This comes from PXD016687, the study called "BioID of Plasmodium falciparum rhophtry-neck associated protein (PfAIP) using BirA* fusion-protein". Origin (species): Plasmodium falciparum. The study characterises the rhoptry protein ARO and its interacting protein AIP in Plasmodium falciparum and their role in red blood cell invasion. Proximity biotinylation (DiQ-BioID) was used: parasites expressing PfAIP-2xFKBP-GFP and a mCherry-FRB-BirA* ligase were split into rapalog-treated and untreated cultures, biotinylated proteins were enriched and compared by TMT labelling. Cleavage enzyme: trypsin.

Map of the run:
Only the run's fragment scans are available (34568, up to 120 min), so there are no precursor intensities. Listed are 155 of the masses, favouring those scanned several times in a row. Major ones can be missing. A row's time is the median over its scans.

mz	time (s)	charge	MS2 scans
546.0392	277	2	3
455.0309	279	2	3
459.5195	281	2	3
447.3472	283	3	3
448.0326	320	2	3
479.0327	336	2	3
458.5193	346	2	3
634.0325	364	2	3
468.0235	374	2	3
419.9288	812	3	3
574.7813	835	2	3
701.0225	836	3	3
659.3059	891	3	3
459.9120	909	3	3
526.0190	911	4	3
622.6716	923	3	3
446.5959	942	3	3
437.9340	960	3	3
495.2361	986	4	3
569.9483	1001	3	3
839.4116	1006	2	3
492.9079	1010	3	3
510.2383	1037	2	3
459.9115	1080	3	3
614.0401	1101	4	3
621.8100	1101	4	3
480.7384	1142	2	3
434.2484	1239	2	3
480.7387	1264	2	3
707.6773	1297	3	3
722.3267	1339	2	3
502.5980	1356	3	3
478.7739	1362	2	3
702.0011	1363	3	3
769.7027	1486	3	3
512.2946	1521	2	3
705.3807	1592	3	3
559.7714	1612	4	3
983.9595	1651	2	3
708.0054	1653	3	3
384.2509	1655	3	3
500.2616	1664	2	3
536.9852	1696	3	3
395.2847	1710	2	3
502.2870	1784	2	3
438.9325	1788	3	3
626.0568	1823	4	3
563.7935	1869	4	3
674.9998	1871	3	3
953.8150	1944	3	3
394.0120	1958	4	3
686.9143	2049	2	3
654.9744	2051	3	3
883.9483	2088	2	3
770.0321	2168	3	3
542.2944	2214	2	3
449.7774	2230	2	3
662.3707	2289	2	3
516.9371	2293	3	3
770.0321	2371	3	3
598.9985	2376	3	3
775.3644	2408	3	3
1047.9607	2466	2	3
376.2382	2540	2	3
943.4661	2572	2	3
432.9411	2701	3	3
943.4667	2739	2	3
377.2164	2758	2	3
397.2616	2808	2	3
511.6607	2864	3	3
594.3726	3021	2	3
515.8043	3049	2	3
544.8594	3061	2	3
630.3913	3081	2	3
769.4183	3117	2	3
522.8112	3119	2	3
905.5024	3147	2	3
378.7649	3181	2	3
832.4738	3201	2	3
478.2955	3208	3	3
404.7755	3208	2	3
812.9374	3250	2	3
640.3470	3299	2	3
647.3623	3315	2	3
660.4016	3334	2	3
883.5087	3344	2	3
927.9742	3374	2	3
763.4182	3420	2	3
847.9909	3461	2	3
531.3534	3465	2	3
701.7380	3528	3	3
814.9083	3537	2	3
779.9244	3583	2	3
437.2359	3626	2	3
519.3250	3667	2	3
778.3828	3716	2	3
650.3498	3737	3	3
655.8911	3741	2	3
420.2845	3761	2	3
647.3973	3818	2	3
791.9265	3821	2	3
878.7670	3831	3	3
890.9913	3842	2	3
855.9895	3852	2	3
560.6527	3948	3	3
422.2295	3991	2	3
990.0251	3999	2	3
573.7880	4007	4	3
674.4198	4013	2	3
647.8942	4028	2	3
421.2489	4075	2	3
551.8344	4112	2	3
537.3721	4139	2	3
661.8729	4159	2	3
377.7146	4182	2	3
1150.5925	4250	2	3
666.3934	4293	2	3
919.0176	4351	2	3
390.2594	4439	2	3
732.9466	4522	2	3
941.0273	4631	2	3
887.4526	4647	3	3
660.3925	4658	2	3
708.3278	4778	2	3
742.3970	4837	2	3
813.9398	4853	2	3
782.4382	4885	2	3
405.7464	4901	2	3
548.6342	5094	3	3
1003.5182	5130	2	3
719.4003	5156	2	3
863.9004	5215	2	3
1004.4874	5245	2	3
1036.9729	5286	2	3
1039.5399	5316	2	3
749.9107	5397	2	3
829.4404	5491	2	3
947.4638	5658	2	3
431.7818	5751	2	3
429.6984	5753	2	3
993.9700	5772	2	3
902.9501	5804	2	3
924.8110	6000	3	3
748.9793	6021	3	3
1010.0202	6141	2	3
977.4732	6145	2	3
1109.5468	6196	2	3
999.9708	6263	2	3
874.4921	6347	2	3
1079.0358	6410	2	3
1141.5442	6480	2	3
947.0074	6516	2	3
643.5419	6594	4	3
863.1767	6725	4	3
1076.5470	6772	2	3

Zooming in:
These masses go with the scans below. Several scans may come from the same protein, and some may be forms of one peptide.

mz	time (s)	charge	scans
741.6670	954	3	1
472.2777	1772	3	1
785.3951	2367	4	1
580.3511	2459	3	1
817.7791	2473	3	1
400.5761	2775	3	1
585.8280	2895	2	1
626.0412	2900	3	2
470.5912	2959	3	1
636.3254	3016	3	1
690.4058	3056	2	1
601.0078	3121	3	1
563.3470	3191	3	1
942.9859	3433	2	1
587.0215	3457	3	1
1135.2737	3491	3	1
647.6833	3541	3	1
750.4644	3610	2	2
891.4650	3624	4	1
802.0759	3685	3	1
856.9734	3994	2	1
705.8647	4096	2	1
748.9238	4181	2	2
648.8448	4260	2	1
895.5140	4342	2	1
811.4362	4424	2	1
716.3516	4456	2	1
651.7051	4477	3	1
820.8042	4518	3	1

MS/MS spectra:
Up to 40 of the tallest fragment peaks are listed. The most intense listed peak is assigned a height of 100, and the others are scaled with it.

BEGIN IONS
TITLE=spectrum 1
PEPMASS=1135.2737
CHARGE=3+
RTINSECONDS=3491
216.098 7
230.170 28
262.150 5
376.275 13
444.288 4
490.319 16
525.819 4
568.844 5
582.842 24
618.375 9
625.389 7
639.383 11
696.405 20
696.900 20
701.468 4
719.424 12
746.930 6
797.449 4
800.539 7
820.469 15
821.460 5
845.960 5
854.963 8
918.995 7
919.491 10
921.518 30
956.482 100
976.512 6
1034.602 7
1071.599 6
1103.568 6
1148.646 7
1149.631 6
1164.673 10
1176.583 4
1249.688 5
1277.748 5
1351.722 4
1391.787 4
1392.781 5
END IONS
Proposed peptide: (+229.16)-NK(+229.16)VSYNLNTTN(+0.98)ENTTTNITTTQNK(+229.16) picked at isotope +1 (likely); else (+229.16)-NK(+229.16)VSYNLNTTNENTTTN(+0.98)ITTTQNK(+229.16) picked at isotope +1 (unlikely)
Fragment annotation under the best match: {"216.098": "int NT", "230.170": "cleaved tag", "376.275": "y1", "444.288": "b4²⁺", "490.319": "y2", "525.819": "b5²⁺", "582.842": "b6²⁺", "618.375": "y3", "639.383": "b7²⁺", "696.405": "b8²⁺", "701.468": "b2", "719.424": "y4", "746.930": "b9²⁺", "797.449": "b10²⁺", "800.539": "b3", "820.469": "y5", "845.960": "b11-H2O²⁺", "854.963": "b11²⁺", "919.491": "b12²⁺", "921.518": "y6", "976.512": "b13²⁺", "1034.602": "y7", "1148.646": "y8", "1164.673": "b6", "1176.583": "b17-NH3²⁺", "1249.688": "y9", "1277.748": "b7", "1391.787": "b8", "1392.781": "b8 M+1"}

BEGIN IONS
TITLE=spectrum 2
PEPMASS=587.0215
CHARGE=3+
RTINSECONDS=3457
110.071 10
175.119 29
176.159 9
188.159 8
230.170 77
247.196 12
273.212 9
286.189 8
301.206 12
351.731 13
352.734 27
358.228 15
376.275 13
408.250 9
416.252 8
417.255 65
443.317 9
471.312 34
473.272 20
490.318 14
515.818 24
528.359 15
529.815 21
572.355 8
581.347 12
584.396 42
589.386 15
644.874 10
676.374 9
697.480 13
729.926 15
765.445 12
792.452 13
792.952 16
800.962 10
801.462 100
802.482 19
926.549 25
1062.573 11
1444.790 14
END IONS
Proposed peptide: (+229.16)-AGILINDETAK(+229.16)R (confident)
Fragment annotation: {"175.119": "y1", "230.170": "cleaved tag", "273.212": "a1", "301.206": "b1", "352.734": "y4²⁺", "358.228": "b2", "408.250": "y5-H2O²⁺", "417.255": "y5²⁺", "443.317": "a3", "471.312": "b3", "581.347": "precursor-NH3³⁺", "584.396": "b4", "644.874": "y9²⁺", "697.480": "b5", "729.926": "y11²⁺", "926.549": "b7", "1062.573": "y7"}

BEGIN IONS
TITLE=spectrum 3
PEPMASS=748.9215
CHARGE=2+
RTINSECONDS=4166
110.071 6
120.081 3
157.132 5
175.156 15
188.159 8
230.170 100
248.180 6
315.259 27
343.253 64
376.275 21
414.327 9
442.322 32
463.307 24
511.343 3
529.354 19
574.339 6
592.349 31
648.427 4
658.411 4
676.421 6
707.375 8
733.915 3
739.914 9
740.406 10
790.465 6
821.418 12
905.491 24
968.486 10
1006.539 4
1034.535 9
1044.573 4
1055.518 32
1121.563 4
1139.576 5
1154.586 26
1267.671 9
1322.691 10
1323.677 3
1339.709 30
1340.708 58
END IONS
Proposed peptide: (+229.16)-LVSFNDESK(+229.16) (confident)
Fragment annotation: {"120.081": "F immonium", "230.170": "cleaved tag", "315.259": "a1", "343.253": "b1", "376.275": "y1", "414.327": "a2", "442.322": "b2", "463.307": "y2", "511.343": "b3-H2O", "529.354": "b3", "574.339": "y3-H2O", "592.349": "y3", "648.427": "a4", "658.411": "b4-H2O", "676.421": "b4", "707.375": "y4", "739.914": "precursor-H2O²⁺", "740.406": "precursor-NH3²⁺", "790.465": "b5", "821.418": "y5", "905.491": "b6", "968.486": "y6", "1006.539": "a7", "1034.535": "b7", "1055.518": "y7", "1121.563": "b8", "1154.586": "y8"}

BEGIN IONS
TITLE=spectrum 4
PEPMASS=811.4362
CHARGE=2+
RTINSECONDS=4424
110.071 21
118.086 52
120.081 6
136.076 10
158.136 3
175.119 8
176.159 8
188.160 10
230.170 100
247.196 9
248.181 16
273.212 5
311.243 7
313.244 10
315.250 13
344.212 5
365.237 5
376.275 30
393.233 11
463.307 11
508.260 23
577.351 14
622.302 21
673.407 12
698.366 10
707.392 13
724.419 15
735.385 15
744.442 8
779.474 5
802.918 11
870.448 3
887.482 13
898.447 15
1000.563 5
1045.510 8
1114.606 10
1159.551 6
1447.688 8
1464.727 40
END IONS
Proposed peptide: (+229.16)-YDNLYFNSK(+229.16) (confident)
Fragment annotation: {"120.081": "F immonium", "136.076": "Y immonium", "230.170": "cleaved tag", "365.237": "a1", "376.275": "y1", "393.233": "b1", "463.307": "y2", "508.260": "b2", "577.351": "y3", "622.302": "b3", "707.392": "y4-NH3", "724.419": "y4", "735.385": "b4", "802.918": "precursor-NH3²⁺", "870.448": "y5-NH3", "887.482": "y5", "898.447": "b5", "1000.563": "y6", "1045.510": "b6", "1114.606": "y7", "1159.551": "b7"}

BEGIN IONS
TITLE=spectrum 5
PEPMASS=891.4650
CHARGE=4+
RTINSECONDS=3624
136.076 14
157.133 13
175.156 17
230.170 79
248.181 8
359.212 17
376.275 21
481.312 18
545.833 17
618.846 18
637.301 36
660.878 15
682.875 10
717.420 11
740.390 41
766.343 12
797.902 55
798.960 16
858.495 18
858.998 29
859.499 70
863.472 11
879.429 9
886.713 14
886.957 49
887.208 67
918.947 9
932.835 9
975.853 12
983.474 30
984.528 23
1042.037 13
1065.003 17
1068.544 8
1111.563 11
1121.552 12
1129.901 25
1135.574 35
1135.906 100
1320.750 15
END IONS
Proposed peptide: (+229.16)-EYDELK(+229.16)QDDNQEYITEENNK(+229.16)K(+229.16) picked at isotope +1 (confident)
Fragment annotation: {"136.076": "Y immonium", "230.170": "cleaved tag", "359.212": "b1", "376.275": "y1", "481.312": "y4²⁺", "545.833": "y5²⁺", "618.846": "b6²⁺", "637.301": "b3", "660.878": "y7²⁺", "682.875": "b7²⁺", "717.420": "y8²⁺", "740.390": "b8²⁺", "766.343": "b4", "797.902": "b9²⁺", "798.960": "y9²⁺", "863.472": "y10²⁺", "879.429": "b5", "886.713": "precursor-H2O⁴⁺", "886.957": "precursor-NH3⁴⁺", "887.208": "precursor-NH3⁴⁺ M+1", "918.947": "b11²⁺", "932.835": "y17³⁺", "975.853": "y18³⁺", "983.474": "b12²⁺", "984.528": "y12²⁺", "1042.037": "y13²⁺", "1065.003": "b13²⁺", "1068.544": "y20³⁺", "1121.552": "b14²⁺", "1320.750": "y7"}

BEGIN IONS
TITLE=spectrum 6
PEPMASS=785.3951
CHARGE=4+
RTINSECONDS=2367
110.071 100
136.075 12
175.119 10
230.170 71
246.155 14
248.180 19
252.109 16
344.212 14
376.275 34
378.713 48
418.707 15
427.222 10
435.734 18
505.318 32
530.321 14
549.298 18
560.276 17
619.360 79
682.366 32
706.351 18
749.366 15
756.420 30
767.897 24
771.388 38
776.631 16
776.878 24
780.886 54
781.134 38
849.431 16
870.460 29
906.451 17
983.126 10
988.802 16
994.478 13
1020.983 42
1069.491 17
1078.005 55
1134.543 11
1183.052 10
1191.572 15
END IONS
Proposed peptide: (+229.16)-NFEEEQK(+229.16)GNYNNDNINHNEK(+229.16) picked at isotope +1 (confident)
Fragment annotation: {"110.071": "H immonium", "136.075": "Y immonium", "230.170": "cleaved tag", "252.109": "int NH", "344.212": "b1", "376.275": "y1", "378.713": "y4²⁺", "427.222": "y5-NH3²⁺", "435.734": "y5²⁺", "505.318": "y2", "549.298": "y7²⁺", "619.360": "y3", "682.366": "b7²⁺", "749.366": "b4", "756.420": "y4", "767.897": "b9²⁺", "780.886": "precursor-NH3⁴⁺", "781.134": "precursor-NH3⁴⁺ M+1", "849.431": "b10²⁺", "870.460": "y5", "906.451": "b11²⁺", "1020.983": "b13²⁺", "1069.491": "b14-NH3²⁺", "1078.005": "b14²⁺", "1134.543": "b15²⁺", "1183.052": "b16-NH3²⁺", "1191.572": "b16²⁺"}

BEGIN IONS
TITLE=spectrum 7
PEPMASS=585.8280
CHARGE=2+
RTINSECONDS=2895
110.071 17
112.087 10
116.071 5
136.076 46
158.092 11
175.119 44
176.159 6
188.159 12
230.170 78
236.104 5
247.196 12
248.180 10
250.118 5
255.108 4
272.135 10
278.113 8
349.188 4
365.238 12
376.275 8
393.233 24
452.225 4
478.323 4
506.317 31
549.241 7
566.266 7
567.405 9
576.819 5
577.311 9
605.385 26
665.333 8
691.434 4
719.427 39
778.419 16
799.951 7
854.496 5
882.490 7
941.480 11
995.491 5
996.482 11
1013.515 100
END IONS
Proposed peptide: (+229.16)-YLVNYNR (confident)
Fragment annotation: {"112.087": "R-NH3 immonium", "136.076": "Y immonium", "158.092": "y1-NH3", "175.119": "y1", "230.170": "cleaved tag", "250.118": "int NY-CO", "272.135": "y2-NH3", "278.113": "int NY", "365.238": "a1", "393.233": "b1", "452.225": "y3", "478.323": "a2", "506.317": "b2", "549.241": "y4-NH3", "566.266": "y4", "576.819": "precursor-H2O²⁺", "577.311": "precursor-NH3²⁺", "605.385": "b3", "665.333": "y5", "691.434": "a4", "719.427": "b4", "778.419": "y6", "854.496": "a5", "882.490": "b5"}

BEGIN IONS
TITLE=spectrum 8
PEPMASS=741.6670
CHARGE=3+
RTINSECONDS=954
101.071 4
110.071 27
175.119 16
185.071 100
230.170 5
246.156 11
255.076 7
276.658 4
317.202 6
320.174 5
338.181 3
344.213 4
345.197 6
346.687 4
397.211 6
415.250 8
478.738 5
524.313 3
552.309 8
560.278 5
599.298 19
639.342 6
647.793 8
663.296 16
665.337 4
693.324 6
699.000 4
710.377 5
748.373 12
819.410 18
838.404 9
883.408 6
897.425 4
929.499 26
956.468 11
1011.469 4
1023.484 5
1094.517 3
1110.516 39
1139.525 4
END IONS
Proposed peptide: (+229.16)-DM(+15.99)GNPSNNQHAM(+15.99)NNVYR (probable)
Fragment annotation: {"101.071": "Q immonium", "110.071": "H immonium", "175.119": "y1", "230.170": "cleaved tag", "317.202": "a1", "320.174": "y2-H2O", "338.181": "y2", "345.197": "b1", "599.298": "b4-CH4SO", "663.296": "b4", "665.337": "y5", "748.373": "y6-CH4SO", "819.410": "y7-CH4SO", "883.408": "y7", "897.425": "b7-CH4SO", "956.468": "y8-CH4SO", "1011.469": "b8-CH4SO", "1139.525": "b9-CH4SO"}

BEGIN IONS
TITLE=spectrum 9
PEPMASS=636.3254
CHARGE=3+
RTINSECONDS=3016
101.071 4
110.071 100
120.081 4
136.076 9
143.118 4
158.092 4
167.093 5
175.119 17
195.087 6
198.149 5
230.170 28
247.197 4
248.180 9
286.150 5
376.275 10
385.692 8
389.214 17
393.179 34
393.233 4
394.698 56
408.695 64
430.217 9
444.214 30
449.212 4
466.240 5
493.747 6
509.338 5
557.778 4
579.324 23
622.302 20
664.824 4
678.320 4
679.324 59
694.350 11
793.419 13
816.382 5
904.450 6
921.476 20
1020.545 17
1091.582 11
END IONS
Proposed peptide: (+229.16)-YNDGHAVQVDIYQR (confident)
Fragment annotation: {"101.071": "Q immonium", "110.071": "H immonium", "136.076": "Y immonium", "158.092": "y1-NH3", "167.093": "int GH-CO", "175.119": "y1", "195.087": "int GH", "230.170": "cleaved tag", "286.150": "y2-NH3", "393.233": "b1", "408.695": "b5²⁺", "444.214": "b6²⁺", "449.212": "y3-NH3", "466.240": "y3", "493.747": "b7²⁺", "557.778": "b8²⁺", "579.324": "y4", "622.302": "b3", "664.824": "b10²⁺", "679.324": "b4", "694.350": "y5", "793.419": "y6", "816.382": "b5", "904.450": "y7-NH3", "921.476": "y7", "1020.545": "y8", "1091.582": "y9"}

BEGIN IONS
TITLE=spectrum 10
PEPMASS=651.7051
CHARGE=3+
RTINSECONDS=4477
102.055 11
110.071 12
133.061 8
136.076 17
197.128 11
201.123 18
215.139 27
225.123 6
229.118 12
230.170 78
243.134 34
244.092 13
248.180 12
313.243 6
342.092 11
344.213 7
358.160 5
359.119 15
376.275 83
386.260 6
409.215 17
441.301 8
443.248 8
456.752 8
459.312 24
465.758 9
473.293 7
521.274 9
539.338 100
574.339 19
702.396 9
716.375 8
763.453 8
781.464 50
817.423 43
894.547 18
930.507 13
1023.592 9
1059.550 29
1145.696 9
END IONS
Proposed peptide: TK(+229.16)DQDLEIELYK(+229.16) (confident)
Fragment annotation: {"102.055": "E immonium", "136.076": "Y immonium", "201.123": "int DL-CO", "215.139": "int LE-CO", "225.123": "int LE-H2O", "229.118": "int DL", "230.170": "cleaved tag", "243.134": "int LE", "244.092": "int DQ", "358.160": "int DLE", "359.119": "int DQD", "376.275": "y1", "409.215": "b5²⁺", "441.301": "b2-H2O", "456.752": "b6-H2O²⁺", "459.312": "b2", "465.758": "b6²⁺", "473.293": "int K(+229.16)D", "521.274": "b7-H2O²⁺", "539.338": "y2", "574.339": "b3", "702.396": "b4", "716.375": "int K(+229.16)DQD", "763.453": "y4-H2O", "781.464": "y4", "817.423": "b5", "894.547": "y5", "930.507": "b6", "1023.592": "y6", "1059.550": "b7"}

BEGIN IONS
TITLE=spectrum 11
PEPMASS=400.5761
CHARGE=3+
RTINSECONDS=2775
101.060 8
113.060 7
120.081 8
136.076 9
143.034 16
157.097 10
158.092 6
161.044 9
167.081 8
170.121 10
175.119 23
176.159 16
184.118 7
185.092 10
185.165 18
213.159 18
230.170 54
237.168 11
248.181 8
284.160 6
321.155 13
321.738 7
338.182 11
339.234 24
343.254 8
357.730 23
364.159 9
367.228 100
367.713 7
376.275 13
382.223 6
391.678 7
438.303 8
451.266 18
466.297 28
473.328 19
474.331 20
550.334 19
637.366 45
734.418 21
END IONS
Proposed peptide: (+229.16)-HVPSVLYR (confident)
Fragment annotation: {"136.076": "Y immonium", "157.097": "int PS-CO", "158.092": "y1-NH3", "167.081": "int PS-H2O", "175.119": "y1", "184.118": "b1²⁺", "185.092": "int PS", "185.165": "int VL-CO", "213.159": "int VL", "230.170": "cleaved tag", "284.160": "int VPS", "321.155": "y2-NH3", "338.182": "y2", "339.234": "a1", "367.228": "b1", "367.713": "y6²⁺", "438.303": "a2", "451.266": "y3", "466.297": "b2", "550.334": "y4", "637.366": "y5", "734.418": "y6"}

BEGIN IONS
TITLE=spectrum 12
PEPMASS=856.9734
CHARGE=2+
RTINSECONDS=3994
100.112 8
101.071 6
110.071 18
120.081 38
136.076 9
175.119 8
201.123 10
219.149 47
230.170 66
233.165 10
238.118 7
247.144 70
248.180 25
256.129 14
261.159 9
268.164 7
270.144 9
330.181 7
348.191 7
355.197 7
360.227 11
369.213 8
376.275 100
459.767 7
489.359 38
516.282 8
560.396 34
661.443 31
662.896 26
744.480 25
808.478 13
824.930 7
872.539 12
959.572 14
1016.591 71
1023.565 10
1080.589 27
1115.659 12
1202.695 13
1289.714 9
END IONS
Proposed peptide: VFLSSVGSQM(+15.99)TAIK(+229.16) (confident)
Fragment annotation: {"101.071": "Q immonium", "120.081": "F immonium", "201.123": "int LS", "219.149": "a2", "230.170": "cleaved tag", "233.165": "int FL-CO", "247.144": "b2", "261.159": "int FL", "330.181": "int FLS-H2O", "348.191": "int FLS", "360.227": "b3", "376.275": "y1", "489.359": "y2", "516.282": "b5-H2O", "560.396": "y3", "661.443": "y4", "744.480": "y5-CH4SO", "808.478": "y5", "872.539": "y6-CH4SO", "959.572": "y7-CH4SO", "1016.591": "y8-CH4SO", "1023.565": "y7", "1080.589": "y8", "1115.659": "y9-CH4SO", "1202.695": "y10-CH4SO"}

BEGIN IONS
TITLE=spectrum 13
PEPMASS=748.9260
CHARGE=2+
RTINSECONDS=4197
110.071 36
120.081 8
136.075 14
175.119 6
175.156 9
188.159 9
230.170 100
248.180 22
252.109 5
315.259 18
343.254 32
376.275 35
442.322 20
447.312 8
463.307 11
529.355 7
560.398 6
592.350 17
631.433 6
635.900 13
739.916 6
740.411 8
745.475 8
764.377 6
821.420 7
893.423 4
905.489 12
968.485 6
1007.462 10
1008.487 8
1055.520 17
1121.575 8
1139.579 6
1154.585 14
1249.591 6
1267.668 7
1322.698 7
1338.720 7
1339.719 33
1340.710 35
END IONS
The same precursor as scan 3. Shared peaks include scan 3's b8, y1, y2, y3, y5, y6, y7 and y8.
Proposed peptide: (+229.16)-LVSFNDESK(+229.16) (confident)
Fragment annotation: {"120.081": "F immonium", "230.170": "cleaved tag", "315.259": "a1", "343.254": "b1", "376.275": "y1", "442.322": "b2", "463.307": "y2", "529.355": "b3", "592.350": "y3", "739.916": "precursor-H2O²⁺", "740.411": "precursor-NH3²⁺", "821.420": "y5", "905.489": "b6", "968.485": "y6", "1055.520": "y7", "1121.575": "b8", "1154.585": "y8"}

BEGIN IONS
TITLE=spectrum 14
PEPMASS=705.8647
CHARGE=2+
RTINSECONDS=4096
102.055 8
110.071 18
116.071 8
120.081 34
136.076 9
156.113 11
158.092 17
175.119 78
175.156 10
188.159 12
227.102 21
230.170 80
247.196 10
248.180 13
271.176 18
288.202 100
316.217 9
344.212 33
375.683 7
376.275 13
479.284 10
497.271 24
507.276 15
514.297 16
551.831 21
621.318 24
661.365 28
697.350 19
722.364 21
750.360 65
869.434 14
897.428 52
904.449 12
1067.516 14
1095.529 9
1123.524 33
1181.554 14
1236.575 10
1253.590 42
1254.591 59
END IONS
Proposed peptide: (+229.16)-NYNEFPELR (confident)
Fragment annotation: {"102.055": "E immonium", "120.081": "F immonium", "136.076": "Y immonium", "158.092": "y1-NH3", "175.119": "y1", "227.102": "int PE", "230.170": "cleaved tag", "271.176": "y2-NH3", "288.202": "y2", "316.217": "a1", "344.212": "b1", "479.284": "a2", "497.271": "y4-NH3", "507.276": "b2", "514.297": "y4", "621.318": "b3", "661.365": "y5", "697.350": "precursor-NH3²⁺", "722.364": "a4", "750.360": "b4", "869.434": "a5", "897.428": "b5", "904.449": "y7", "1067.516": "y8", "1095.529": "a7", "1123.524": "b7"}

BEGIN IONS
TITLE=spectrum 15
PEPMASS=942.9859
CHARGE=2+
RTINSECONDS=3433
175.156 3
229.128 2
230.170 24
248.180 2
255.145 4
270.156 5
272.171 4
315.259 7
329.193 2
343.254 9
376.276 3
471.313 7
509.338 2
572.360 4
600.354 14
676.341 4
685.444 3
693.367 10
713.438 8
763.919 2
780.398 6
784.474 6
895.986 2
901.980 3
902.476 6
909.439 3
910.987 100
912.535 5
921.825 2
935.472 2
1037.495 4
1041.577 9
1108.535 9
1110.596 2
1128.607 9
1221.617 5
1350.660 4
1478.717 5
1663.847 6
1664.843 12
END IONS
Proposed peptide: (+229.16)-LQEIAQESPPGSM(+15.99)PR (probable)
Fragment annotation: {"230.170": "cleaved tag", "255.145": "y2-NH3", "272.171": "y2", "315.259": "a1", "343.254": "b1", "471.313": "b2", "572.360": "a3", "600.354": "b3", "685.444": "a4", "693.367": "y7-CH4SO", "713.438": "b4", "780.398": "y8-CH4SO", "784.474": "b5", "909.439": "y9-CH4SO", "910.987": "precursor-CH4SO²⁺", "912.535": "b6", "1037.495": "y10-CH4SO", "1041.577": "b7", "1108.535": "y11-CH4SO", "1110.596": "b8-H2O", "1128.607": "b8", "1221.617": "y12-CH4SO", "1350.660": "y13-CH4SO", "1478.717": "y14-CH4SO"}

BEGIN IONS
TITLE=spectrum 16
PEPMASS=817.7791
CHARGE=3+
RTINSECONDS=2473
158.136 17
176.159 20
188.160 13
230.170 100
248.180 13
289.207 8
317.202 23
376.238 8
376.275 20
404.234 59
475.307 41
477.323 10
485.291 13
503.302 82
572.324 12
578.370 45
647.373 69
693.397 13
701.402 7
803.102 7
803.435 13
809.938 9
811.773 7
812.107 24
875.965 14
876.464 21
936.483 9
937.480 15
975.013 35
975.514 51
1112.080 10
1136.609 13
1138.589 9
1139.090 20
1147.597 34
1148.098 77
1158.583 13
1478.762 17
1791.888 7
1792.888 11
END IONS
Proposed peptide: (+229.16)-SSVPTNN(+0.98)IDK(+229.16)NEDTTK(+229.16) (possible); else (+229.16)-SSVPTN(+0.98)NIDK(+229.16)NEDTTK(+229.16) (possible)
Fragment annotation under the best match: {"230.170": "cleaved tag", "289.207": "a1", "317.202": "b1", "376.238": "a2", "376.275": "y1", "404.234": "b2", "475.307": "a3", "477.323": "y2", "485.291": "b3-H2O", "503.302": "b3", "578.370": "y3", "647.373": "y7²⁺", "693.397": "y4", "701.402": "b5", "809.938": "y10-H2O²⁺", "811.773": "precursor-H2O³⁺", "812.107": "precursor-NH3³⁺", "875.965": "y11²⁺", "876.464": "y11²⁺ M+1", "936.483": "y6", "937.480": "b13²⁺", "975.013": "y13²⁺", "975.514": "y13²⁺ M+1", "1158.583": "b9"}

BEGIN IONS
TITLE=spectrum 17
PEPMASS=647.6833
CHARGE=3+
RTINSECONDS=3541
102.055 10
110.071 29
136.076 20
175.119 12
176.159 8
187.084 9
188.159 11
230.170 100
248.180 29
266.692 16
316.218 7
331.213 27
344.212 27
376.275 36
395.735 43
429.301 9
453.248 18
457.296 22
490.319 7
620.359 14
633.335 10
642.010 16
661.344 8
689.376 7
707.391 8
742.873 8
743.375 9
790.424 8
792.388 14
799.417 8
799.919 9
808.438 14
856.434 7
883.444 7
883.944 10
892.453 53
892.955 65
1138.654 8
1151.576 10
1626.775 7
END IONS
Proposed peptide: (+229.16)-NLYSTVEDEQ(+0.98)RK(+229.16) (confident)
Fragment annotation: {"102.055": "E immonium", "136.076": "Y immonium", "230.170": "cleaved tag", "266.692": "y2²⁺", "316.218": "a1", "331.213": "y3²⁺", "344.212": "b1", "376.275": "y1", "395.735": "y4²⁺", "429.301": "a2", "453.248": "y5²⁺", "457.296": "b2", "620.359": "b3", "642.010": "precursor-NH3³⁺", "661.344": "y9²⁺", "689.376": "b4-H2O", "707.391": "b4", "742.873": "y10²⁺", "743.375": "y10²⁺ M+1", "790.424": "b5-H2O", "799.417": "y11²⁺", "799.919": "y11²⁺ M+1", "808.438": "b5", "1151.576": "b8"}

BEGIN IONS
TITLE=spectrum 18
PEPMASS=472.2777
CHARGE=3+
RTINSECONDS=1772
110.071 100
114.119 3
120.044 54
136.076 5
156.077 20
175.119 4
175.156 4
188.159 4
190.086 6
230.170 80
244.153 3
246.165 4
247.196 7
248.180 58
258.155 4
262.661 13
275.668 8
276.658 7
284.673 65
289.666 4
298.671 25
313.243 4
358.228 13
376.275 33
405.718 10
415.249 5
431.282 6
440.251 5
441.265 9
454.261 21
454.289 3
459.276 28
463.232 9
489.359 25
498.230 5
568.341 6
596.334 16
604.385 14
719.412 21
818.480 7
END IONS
Proposed peptide: (+229.16)-QTHVDDIK(+229.16) picked at isotope +1 (confident)
Fragment annotation: {"110.071": "H immonium", "230.170": "cleaved tag", "289.666": "b3-H2O²⁺", "298.671": "b3²⁺", "358.228": "b1", "376.275": "y1", "405.718": "b5²⁺", "431.282": "a2", "441.265": "b2-H2O", "459.276": "b2", "463.232": "b6²⁺", "489.359": "y2", "568.341": "a3", "596.334": "b3", "604.385": "y3", "719.412": "y4", "818.480": "y5"}

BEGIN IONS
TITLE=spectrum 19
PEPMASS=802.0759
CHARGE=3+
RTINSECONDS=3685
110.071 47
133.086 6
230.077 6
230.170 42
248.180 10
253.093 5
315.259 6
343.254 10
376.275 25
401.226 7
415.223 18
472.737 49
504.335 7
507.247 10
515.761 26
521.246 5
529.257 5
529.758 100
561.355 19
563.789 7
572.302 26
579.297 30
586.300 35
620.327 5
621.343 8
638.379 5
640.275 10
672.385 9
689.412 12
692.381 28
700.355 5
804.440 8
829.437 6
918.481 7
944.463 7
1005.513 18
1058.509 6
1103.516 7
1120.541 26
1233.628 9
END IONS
Proposed peptide: (+229.16)-YGEIHDNLLN(+0.98)SNDQGQK(+229.16) (confident)
Fragment annotation: {"110.071": "H immonium", "230.077": "int DN", "230.170": "cleaved tag", "253.093": "int HD", "376.275": "y1", "415.223": "b5²⁺", "472.737": "b6²⁺", "504.335": "y2", "521.246": "b7-NH3²⁺", "529.758": "b7²⁺", "561.355": "y3", "579.297": "b3", "586.300": "b8²⁺", "672.385": "y4-NH3", "689.412": "y4", "692.381": "b4", "700.355": "b10²⁺", "804.440": "y5", "829.437": "b5", "918.481": "y6", "944.463": "b6", "1005.513": "y7", "1058.509": "b7", "1103.516": "y8-NH3", "1120.541": "y8", "1233.628": "y9"}

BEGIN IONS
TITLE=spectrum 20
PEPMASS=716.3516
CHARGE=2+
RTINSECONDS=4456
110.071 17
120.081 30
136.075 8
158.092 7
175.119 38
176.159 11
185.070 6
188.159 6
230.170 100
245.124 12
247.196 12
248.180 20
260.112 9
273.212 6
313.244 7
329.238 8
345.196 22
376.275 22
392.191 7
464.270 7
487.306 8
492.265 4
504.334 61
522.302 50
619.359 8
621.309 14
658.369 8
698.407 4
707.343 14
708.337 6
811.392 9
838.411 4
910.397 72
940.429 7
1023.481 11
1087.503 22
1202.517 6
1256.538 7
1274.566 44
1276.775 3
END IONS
Proposed peptide: (+229.16)-DFESSDIFSR (confident)
Fragment annotation: {"120.081": "F immonium", "158.092": "y1-NH3", "175.119": "y1", "230.170": "cleaved tag", "245.124": "y2-NH3", "345.196": "b1", "392.191": "y3-NH3", "464.270": "a2", "492.265": "b2", "522.302": "y4", "621.309": "b3", "707.343": "precursor-H2O²⁺", "708.337": "b4", "811.392": "y7", "910.397": "b6", "940.429": "y8", "1023.481": "b7", "1087.503": "y9"}

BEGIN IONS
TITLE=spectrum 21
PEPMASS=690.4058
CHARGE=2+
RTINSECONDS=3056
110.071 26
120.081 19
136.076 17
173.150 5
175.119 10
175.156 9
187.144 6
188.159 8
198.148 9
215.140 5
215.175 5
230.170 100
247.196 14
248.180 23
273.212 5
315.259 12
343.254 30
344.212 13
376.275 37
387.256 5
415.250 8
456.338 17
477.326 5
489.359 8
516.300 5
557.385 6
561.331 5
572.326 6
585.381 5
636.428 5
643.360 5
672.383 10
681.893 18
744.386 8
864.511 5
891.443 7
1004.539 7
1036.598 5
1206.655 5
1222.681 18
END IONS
Proposed peptide: (+229.16)-NATNNFIK(+229.16) (confident)
Fragment annotation: {"120.081": "F immonium", "230.170": "cleaved tag", "344.212": "b1", "376.275": "y1", "387.256": "a2", "415.250": "b2", "489.359": "y2", "516.300": "b3", "636.428": "y3", "681.893": "precursor-NH3²⁺", "744.386": "b5", "864.511": "y5", "891.443": "b6", "1004.539": "b7", "1036.598": "y7"}

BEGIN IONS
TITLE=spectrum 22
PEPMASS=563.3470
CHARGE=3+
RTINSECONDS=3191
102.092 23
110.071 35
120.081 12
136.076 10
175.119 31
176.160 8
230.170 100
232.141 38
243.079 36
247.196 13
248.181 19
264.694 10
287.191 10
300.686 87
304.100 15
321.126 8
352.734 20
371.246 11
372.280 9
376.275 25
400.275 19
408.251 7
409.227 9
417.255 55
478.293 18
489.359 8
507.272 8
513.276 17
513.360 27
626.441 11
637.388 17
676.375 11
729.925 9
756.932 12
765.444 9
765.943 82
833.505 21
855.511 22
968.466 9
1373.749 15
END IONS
Against scan 2, this peptide measures about 71.02 Da lighter. Recurring here: scan 2's y1, y4²⁺ and y5²⁺. Moved by the same mass: scan 2's b4 to 513.360 (b3 here), b5 to 626.441 (b4 here), b7 to 855.511 (b6 here).
Proposed peptide: (+229.16)-GILINDETAK(+229.16)R (probable)
Fragment annotation: {"175.119": "y1", "230.170": "cleaved tag", "287.191": "b1", "352.734": "y4²⁺", "372.280": "a2", "400.275": "b2", "408.251": "y5-H2O²⁺", "417.255": "y5²⁺", "513.360": "b3", "626.441": "b4", "833.505": "y5", "855.511": "b6"}

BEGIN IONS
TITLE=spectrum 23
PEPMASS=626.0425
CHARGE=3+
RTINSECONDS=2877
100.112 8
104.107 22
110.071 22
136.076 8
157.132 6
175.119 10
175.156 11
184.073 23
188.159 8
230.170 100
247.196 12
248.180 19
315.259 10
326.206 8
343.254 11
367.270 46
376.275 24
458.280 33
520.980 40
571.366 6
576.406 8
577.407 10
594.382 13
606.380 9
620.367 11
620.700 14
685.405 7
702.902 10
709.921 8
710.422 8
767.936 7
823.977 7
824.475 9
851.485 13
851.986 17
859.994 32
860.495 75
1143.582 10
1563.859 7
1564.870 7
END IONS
Proposed peptide: (+229.16)-LDINNTQDK(+229.16)K(+229.16) (confident)
Fragment annotation: {"230.170": "cleaved tag", "315.259": "a1", "343.254": "b1", "367.270": "y2²⁺", "376.275": "y1", "458.280": "b2", "571.366": "b3", "620.367": "precursor-NH3³⁺", "620.700": "precursor-NH3³⁺ M+1", "685.405": "b4", "709.921": "y8²⁺", "710.422": "y8²⁺ M+1", "1143.582": "b8"}

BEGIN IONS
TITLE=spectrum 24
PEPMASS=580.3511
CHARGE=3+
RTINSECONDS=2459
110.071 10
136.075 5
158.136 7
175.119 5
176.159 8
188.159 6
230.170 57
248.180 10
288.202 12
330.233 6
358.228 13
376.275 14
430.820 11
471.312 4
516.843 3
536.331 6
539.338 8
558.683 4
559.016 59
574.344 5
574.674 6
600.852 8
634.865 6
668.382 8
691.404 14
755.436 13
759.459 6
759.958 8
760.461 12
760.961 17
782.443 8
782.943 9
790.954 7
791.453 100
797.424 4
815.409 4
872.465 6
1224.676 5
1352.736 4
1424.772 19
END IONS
Proposed peptide: (+229.16)-QLNK(+229.16)EEYK(+229.16) (confident)
Fragment annotation: {"136.075": "Y immonium", "230.170": "cleaved tag", "330.233": "a1", "358.228": "b1", "376.275": "y1", "471.312": "b2", "536.331": "b5²⁺", "539.338": "y2", "574.344": "precursor-H2O³⁺", "574.674": "precursor-NH3³⁺", "600.852": "b6²⁺", "634.865": "y6²⁺", "668.382": "y3", "691.404": "y7²⁺", "797.424": "y4"}

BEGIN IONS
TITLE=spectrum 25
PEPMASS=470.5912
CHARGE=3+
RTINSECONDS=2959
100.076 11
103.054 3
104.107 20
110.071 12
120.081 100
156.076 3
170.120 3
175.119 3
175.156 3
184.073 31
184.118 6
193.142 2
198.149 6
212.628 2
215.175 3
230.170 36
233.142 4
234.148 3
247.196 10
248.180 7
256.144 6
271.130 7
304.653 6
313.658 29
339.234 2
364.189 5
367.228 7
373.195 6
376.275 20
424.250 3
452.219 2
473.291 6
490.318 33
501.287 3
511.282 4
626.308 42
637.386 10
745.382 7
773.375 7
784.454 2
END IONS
Proposed peptide: (+229.16)-HGSDFFNK(+229.16) (confident)
Fragment annotation: {"110.071": "H immonium", "120.081": "F immonium", "184.118": "b1²⁺", "212.628": "b2²⁺", "230.170": "cleaved tag", "256.144": "b3²⁺", "304.653": "b4-H2O²⁺", "313.658": "b4²⁺", "339.234": "a1", "367.228": "b1", "376.275": "y1", "424.250": "b2", "473.291": "y2-NH3", "490.318": "y2", "511.282": "b3", "626.308": "b4", "637.386": "y3", "745.382": "a5", "773.375": "b5", "784.454": "y4"}

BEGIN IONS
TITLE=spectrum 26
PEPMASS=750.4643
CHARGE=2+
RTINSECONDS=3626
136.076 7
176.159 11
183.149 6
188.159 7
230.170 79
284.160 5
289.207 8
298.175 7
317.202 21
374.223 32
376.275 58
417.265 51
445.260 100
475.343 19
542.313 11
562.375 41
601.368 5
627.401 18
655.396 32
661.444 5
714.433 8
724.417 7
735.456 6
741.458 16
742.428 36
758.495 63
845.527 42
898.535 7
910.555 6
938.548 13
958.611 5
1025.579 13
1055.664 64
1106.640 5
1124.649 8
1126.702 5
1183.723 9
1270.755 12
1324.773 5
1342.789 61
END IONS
Proposed peptide: (+229.16)-SGAPISPVSVK(+229.16) (confident)
Fragment annotation: {"230.170": "cleaved tag", "284.160": "int SPV", "289.207": "a1", "298.175": "int PIS", "317.202": "b1", "374.223": "b2", "376.275": "y1", "417.265": "a3", "445.260": "b3", "475.343": "y2", "542.313": "b4", "562.375": "y3", "627.401": "a5", "655.396": "b5", "661.444": "y4", "714.433": "a6", "724.417": "b6-H2O", "741.458": "precursor-H2O²⁺", "742.428": "b6", "758.495": "y5", "845.527": "y6", "910.555": "a8", "938.548": "b8", "958.611": "y7", "1025.579": "b9", "1055.664": "y8", "1106.640": "b10-H2O", "1124.649": "b10", "1126.702": "y9", "1183.723": "y10"}

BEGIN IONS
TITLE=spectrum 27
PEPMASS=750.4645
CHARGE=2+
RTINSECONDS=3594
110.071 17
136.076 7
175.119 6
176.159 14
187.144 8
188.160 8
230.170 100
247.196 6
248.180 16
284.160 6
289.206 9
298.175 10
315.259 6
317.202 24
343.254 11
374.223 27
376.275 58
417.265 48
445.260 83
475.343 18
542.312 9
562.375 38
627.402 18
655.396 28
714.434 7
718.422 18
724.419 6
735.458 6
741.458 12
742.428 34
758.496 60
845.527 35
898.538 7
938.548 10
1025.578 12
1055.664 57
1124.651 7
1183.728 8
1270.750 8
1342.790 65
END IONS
Same precursor as scan 26. The peaks in common include that scan's b10, y1, y2, y3, y5, y6, y8 and y10.
Proposed peptide: (+229.16)-SGAPISPVSVK(+229.16) (confident)
Fragment annotation: {"230.170": "cleaved tag", "284.160": "int SPV", "289.206": "a1", "298.175": "int PIS", "317.202": "b1", "374.223": "b2", "376.275": "y1", "417.265": "a3", "445.260": "b3", "475.343": "y2", "542.312": "b4", "562.375": "y3", "627.402": "a5", "655.396": "b5", "714.434": "a6", "724.419": "b6-H2O", "741.458": "precursor-H2O²⁺", "742.428": "b6", "758.496": "y5", "845.527": "y6", "938.548": "b8", "1025.578": "b9", "1055.664": "y8", "1124.651": "b10", "1183.728": "y10"}

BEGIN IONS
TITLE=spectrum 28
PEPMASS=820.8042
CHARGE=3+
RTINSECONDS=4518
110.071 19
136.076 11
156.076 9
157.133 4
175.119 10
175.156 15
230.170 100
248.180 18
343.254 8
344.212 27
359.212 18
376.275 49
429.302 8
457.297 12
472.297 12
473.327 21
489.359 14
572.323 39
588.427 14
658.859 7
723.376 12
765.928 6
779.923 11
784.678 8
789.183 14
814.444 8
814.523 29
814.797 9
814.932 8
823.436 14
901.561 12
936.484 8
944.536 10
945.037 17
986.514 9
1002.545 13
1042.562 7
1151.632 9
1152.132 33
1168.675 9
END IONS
Proposed peptide: (+229.16)-NIN(+0.98)EEK(+229.16)EELSPEVIK(+229.16) picked at isotope +1 (probable)
Fragment annotation: {"230.170": "cleaved tag", "344.212": "b1", "376.275": "y1", "429.302": "a2", "457.297": "b2", "489.359": "y2", "572.323": "b3", "588.427": "y3", "658.859": "b7²⁺", "723.376": "b8²⁺", "779.923": "b9²⁺", "814.523": "y5", "814.797": "precursor-NH3³⁺", "823.436": "b10²⁺", "901.561": "y6", "936.484": "b12²⁺", "944.536": "y12²⁺", "945.037": "y12²⁺ M+1", "1042.562": "b14²⁺"}

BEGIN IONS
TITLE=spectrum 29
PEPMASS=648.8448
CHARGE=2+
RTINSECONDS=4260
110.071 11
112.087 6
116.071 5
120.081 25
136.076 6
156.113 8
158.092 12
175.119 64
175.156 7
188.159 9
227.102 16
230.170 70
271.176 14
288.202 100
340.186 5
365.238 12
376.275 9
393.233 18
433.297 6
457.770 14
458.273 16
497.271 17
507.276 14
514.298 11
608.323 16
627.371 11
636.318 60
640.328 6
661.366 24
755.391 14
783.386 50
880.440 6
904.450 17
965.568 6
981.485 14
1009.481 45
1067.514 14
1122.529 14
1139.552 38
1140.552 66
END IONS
Compared with scan 14, the neutral mass is about 114.04 Da lighter. Shared peaks include scan 14's y1, y2, y4, y5 and y7. Shifted by that mass: that scan's b2 to 393.233 (b1 here), b3 to 507.276 (b2 here), b4 to 636.318 (b3 here), b5 to 783.386 (b4 here), b7 to 1009.481 (b6 here).
Proposed peptide: (+229.16)-YNEFPELR (confident)
Fragment annotation: {"112.087": "R-NH3 immonium", "120.081": "F immonium", "136.076": "Y immonium", "158.092": "y1-NH3", "175.119": "y1", "227.102": "int PE", "230.170": "cleaved tag", "271.176": "y2-NH3", "288.202": "y2", "340.186": "int PEL", "365.238": "a1", "393.233": "b1", "497.271": "y4-NH3", "507.276": "b2", "514.298": "y4", "608.323": "a3", "636.318": "b3", "640.328": "precursor-NH3²⁺", "661.366": "y5", "755.391": "a4", "783.386": "b4", "880.440": "b5", "904.450": "y7", "981.485": "a6", "1009.481": "b6"}

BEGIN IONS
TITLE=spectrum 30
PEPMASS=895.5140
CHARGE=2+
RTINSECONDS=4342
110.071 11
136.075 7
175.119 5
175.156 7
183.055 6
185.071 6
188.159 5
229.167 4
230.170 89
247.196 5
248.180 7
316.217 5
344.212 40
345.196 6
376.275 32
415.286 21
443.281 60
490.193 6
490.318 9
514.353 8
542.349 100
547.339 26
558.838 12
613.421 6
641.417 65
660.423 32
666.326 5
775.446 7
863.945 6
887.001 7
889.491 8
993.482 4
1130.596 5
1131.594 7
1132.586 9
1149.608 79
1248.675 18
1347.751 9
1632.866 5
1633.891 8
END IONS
Proposed peptide: (+229.16)-NVVVPYNDIGNK(+229.16) (confident)
Fragment annotation: {"136.075": "Y immonium", "230.170": "cleaved tag", "316.217": "a1", "344.212": "b1", "376.275": "y1", "415.286": "a2", "443.281": "b2", "490.193": "int PYND", "490.318": "y2", "514.353": "a3", "542.349": "b3", "547.339": "y3", "613.421": "a4", "641.417": "b4", "660.423": "y4", "775.446": "y5", "887.001": "precursor-NH3²⁺", "889.491": "y6", "1130.596": "b8", "1131.594": "y8-H2O", "1132.586": "y8-NH3", "1149.608": "y8", "1248.675": "y9", "1347.751": "y10"}

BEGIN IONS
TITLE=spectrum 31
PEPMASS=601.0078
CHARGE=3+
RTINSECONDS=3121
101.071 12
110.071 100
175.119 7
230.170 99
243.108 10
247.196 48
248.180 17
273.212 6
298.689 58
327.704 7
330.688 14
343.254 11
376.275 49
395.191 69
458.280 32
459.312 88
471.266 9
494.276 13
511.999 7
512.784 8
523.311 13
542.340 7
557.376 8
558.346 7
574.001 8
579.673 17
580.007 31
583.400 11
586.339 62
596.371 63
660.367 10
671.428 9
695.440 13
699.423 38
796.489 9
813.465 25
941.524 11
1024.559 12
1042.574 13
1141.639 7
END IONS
Proposed peptide: (+229.16)-IDQINQTVHM(+15.99)K(+229.16) (confident)
Fragment annotation: {"101.071": "Q immonium", "110.071": "H immonium", "230.170": "cleaved tag", "298.689": "y3-CH4SO²⁺", "330.688": "y3²⁺", "343.254": "b1", "376.275": "y1", "458.280": "b2", "459.312": "y2-CH4SO", "523.311": "y2", "558.346": "a3", "579.673": "precursor-CH4SO³⁺", "580.007": "precursor-CH4SO³⁺ M+1", "586.339": "b3", "596.371": "y3-CH4SO", "660.367": "y3", "671.428": "a4", "695.440": "y4-CH4SO", "699.423": "b4", "796.489": "y5-CH4SO", "813.465": "b5", "941.524": "b6", "1024.559": "b7-H2O", "1042.574": "b7", "1141.639": "b8"}

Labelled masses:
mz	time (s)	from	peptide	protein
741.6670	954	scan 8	(+229.16)-DM(+15.99)GNPSNNQHAM(+15.99)NNVYR	NTF2 domain-containing protein (Q8ILL5)
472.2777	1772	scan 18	(+229.16)-QTHVDDIK(+229.16) picked at isotope +1	NTF2 domain-containing protein (Q8ILL5)
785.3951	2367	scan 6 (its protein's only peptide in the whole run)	(+229.16)-NFEEEQK(+229.16)GNYNNDNINHNEK(+229.16) picked at isotope +1	1-phosphatidylinositol 4-kinase (Q8I406) (rests on one peptide)
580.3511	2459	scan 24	(+229.16)-QLNK(+229.16)EEYK(+229.16)	RhopH3
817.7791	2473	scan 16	(+229.16)-SSVPTNN(+0.98)IDK(+229.16)NEDTTK(+229.16) (site uncertain)	N-acetylgalactosaminide beta-1,3-galactosyltransferase (O77361)
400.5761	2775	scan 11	(+229.16)-HVPSVLYR	RhopH3
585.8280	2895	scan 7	(+229.16)-YLVNYNR	N-acetylgalactosaminide beta-1,3-galactosyltransferase (O77361)
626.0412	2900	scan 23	(+229.16)-LDINNTQDK(+229.16)K(+229.16)	Elongation factor 1-gamma, putative (A0A5K1K967)
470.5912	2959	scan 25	(+229.16)-HGSDFFNK(+229.16)	Eukaryotic translation initiation factor 3 subunit M (Q8I1Q5)
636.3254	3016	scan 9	(+229.16)-YNDGHAVQVDIYQR	NTF2 domain-containing protein (Q8ILL5)
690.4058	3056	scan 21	(+229.16)-NATNNFIK(+229.16)	Eukaryotic translation initiation factor 3 subunit M (Q8I1Q5)
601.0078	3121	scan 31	(+229.16)-IDQINQTVHM(+15.99)K(+229.16)	Eukaryotic translation initiation factor 3 subunit M (Q8I1Q5)
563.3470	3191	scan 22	(+229.16)-GILINDETAK(+229.16)R	N-acetylgalactosaminide beta-1,3-galactosyltransferase (O77361)
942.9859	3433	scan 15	(+229.16)-LQEIAQESPPGSM(+15.99)PR	DNA replication licensing factor MCM6 (Q8IDF0)
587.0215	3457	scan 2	(+229.16)-AGILINDETAK(+229.16)R	N-acetylgalactosaminide beta-1,3-galactosyltransferase (O77361)
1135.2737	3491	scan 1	(+229.16)-NK(+229.16)VSYNLNTTN(+0.98)ENTTTNITTTQNK(+229.16) picked at isotope +1 (uncertain)	NTF2 domain-containing protein (Q8ILL5), if the peptide is right
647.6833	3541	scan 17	(+229.16)-NLYSTVEDEQ(+0.98)RK(+229.16)	RhopH3
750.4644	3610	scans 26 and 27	(+229.16)-SGAPISPVSVK(+229.16)	RhopH3
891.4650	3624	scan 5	(+229.16)-EYDELK(+229.16)QDDNQEYITEENNK(+229.16)K(+229.16) picked at isotope +1	NTF2 domain-containing protein (Q8ILL5)
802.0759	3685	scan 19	(+229.16)-YGEIHDNLLN(+0.98)SNDQGQK(+229.16)	NTF2 domain-containing protein (Q8ILL5)
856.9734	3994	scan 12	VFLSSVGSQM(+15.99)TAIK(+229.16)	RhopH3
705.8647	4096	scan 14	(+229.16)-NYNEFPELR	Eukaryotic translation initiation factor 3 subunit M (Q8I1Q5)
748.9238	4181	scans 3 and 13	(+229.16)-LVSFNDESK(+229.16)	NTF2 domain-containing protein (Q8ILL5)
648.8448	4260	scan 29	(+229.16)-YNEFPELR	Eukaryotic translation initiation factor 3 subunit M (Q8I1Q5)
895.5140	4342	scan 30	(+229.16)-NVVVPYNDIGNK(+229.16)	NTF2 domain-containing protein (Q8ILL5)
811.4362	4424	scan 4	(+229.16)-YDNLYFNSK(+229.16)	N-acetylgalactosaminide beta-1,3-galactosyltransferase (O77361)
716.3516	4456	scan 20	(+229.16)-DFESSDIFSR	RhopH3
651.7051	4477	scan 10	TK(+229.16)DQDLEIELYK(+229.16)	RhopH3 (or a close relative)
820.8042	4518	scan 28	(+229.16)-NIN(+0.98)EEK(+229.16)EELSPEVIK(+229.16) picked at isotope +1	NTF2 domain-containing protein (Q8ILL5)

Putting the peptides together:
- Scans 2, 4, 7, 16 and 22: 5 peptides of N-acetylgalactosaminide beta-1,3-galactosyltransferase (PF3D7_0310400, O77361). These scans cover residues 597-605, 810-821, 899-905 and 1091-1106 of its 1294 residues.
- Scans 3, 5, 8, 9, 13, 18, 19, 28 and 30: 8 peptides of NTF2 domain-containing protein (PF3D7_1423700, Q8ILL5). These scans cover residues 266-277, 294-310, 351-367, 669-677, 701-708, 1112-1126, 1339-1359 and 1396-1409 of its 1558 residues. Scan 1 may belong here too.
- Scans 10, 11, 12, 17, 20, 24, 26 and 27: 7 peptides of High molecular weight rhoptry protein 3 (RhopH3, B0M0W2). These scans cover residues 179-212, 391-401, 542-549, 664-673 and 771-782 of its 897 residues. 1 of the peptides could also come from a close relative.
- Scans 14, 21, 25, 29 and 31: 5 peptides of Eukaryotic translation initiation factor 3 subunit M (PF3D7_0418200, Q8I1Q5). These scans cover residues 129-136, 140-148, 314-321 and 381-391 of its 429 residues.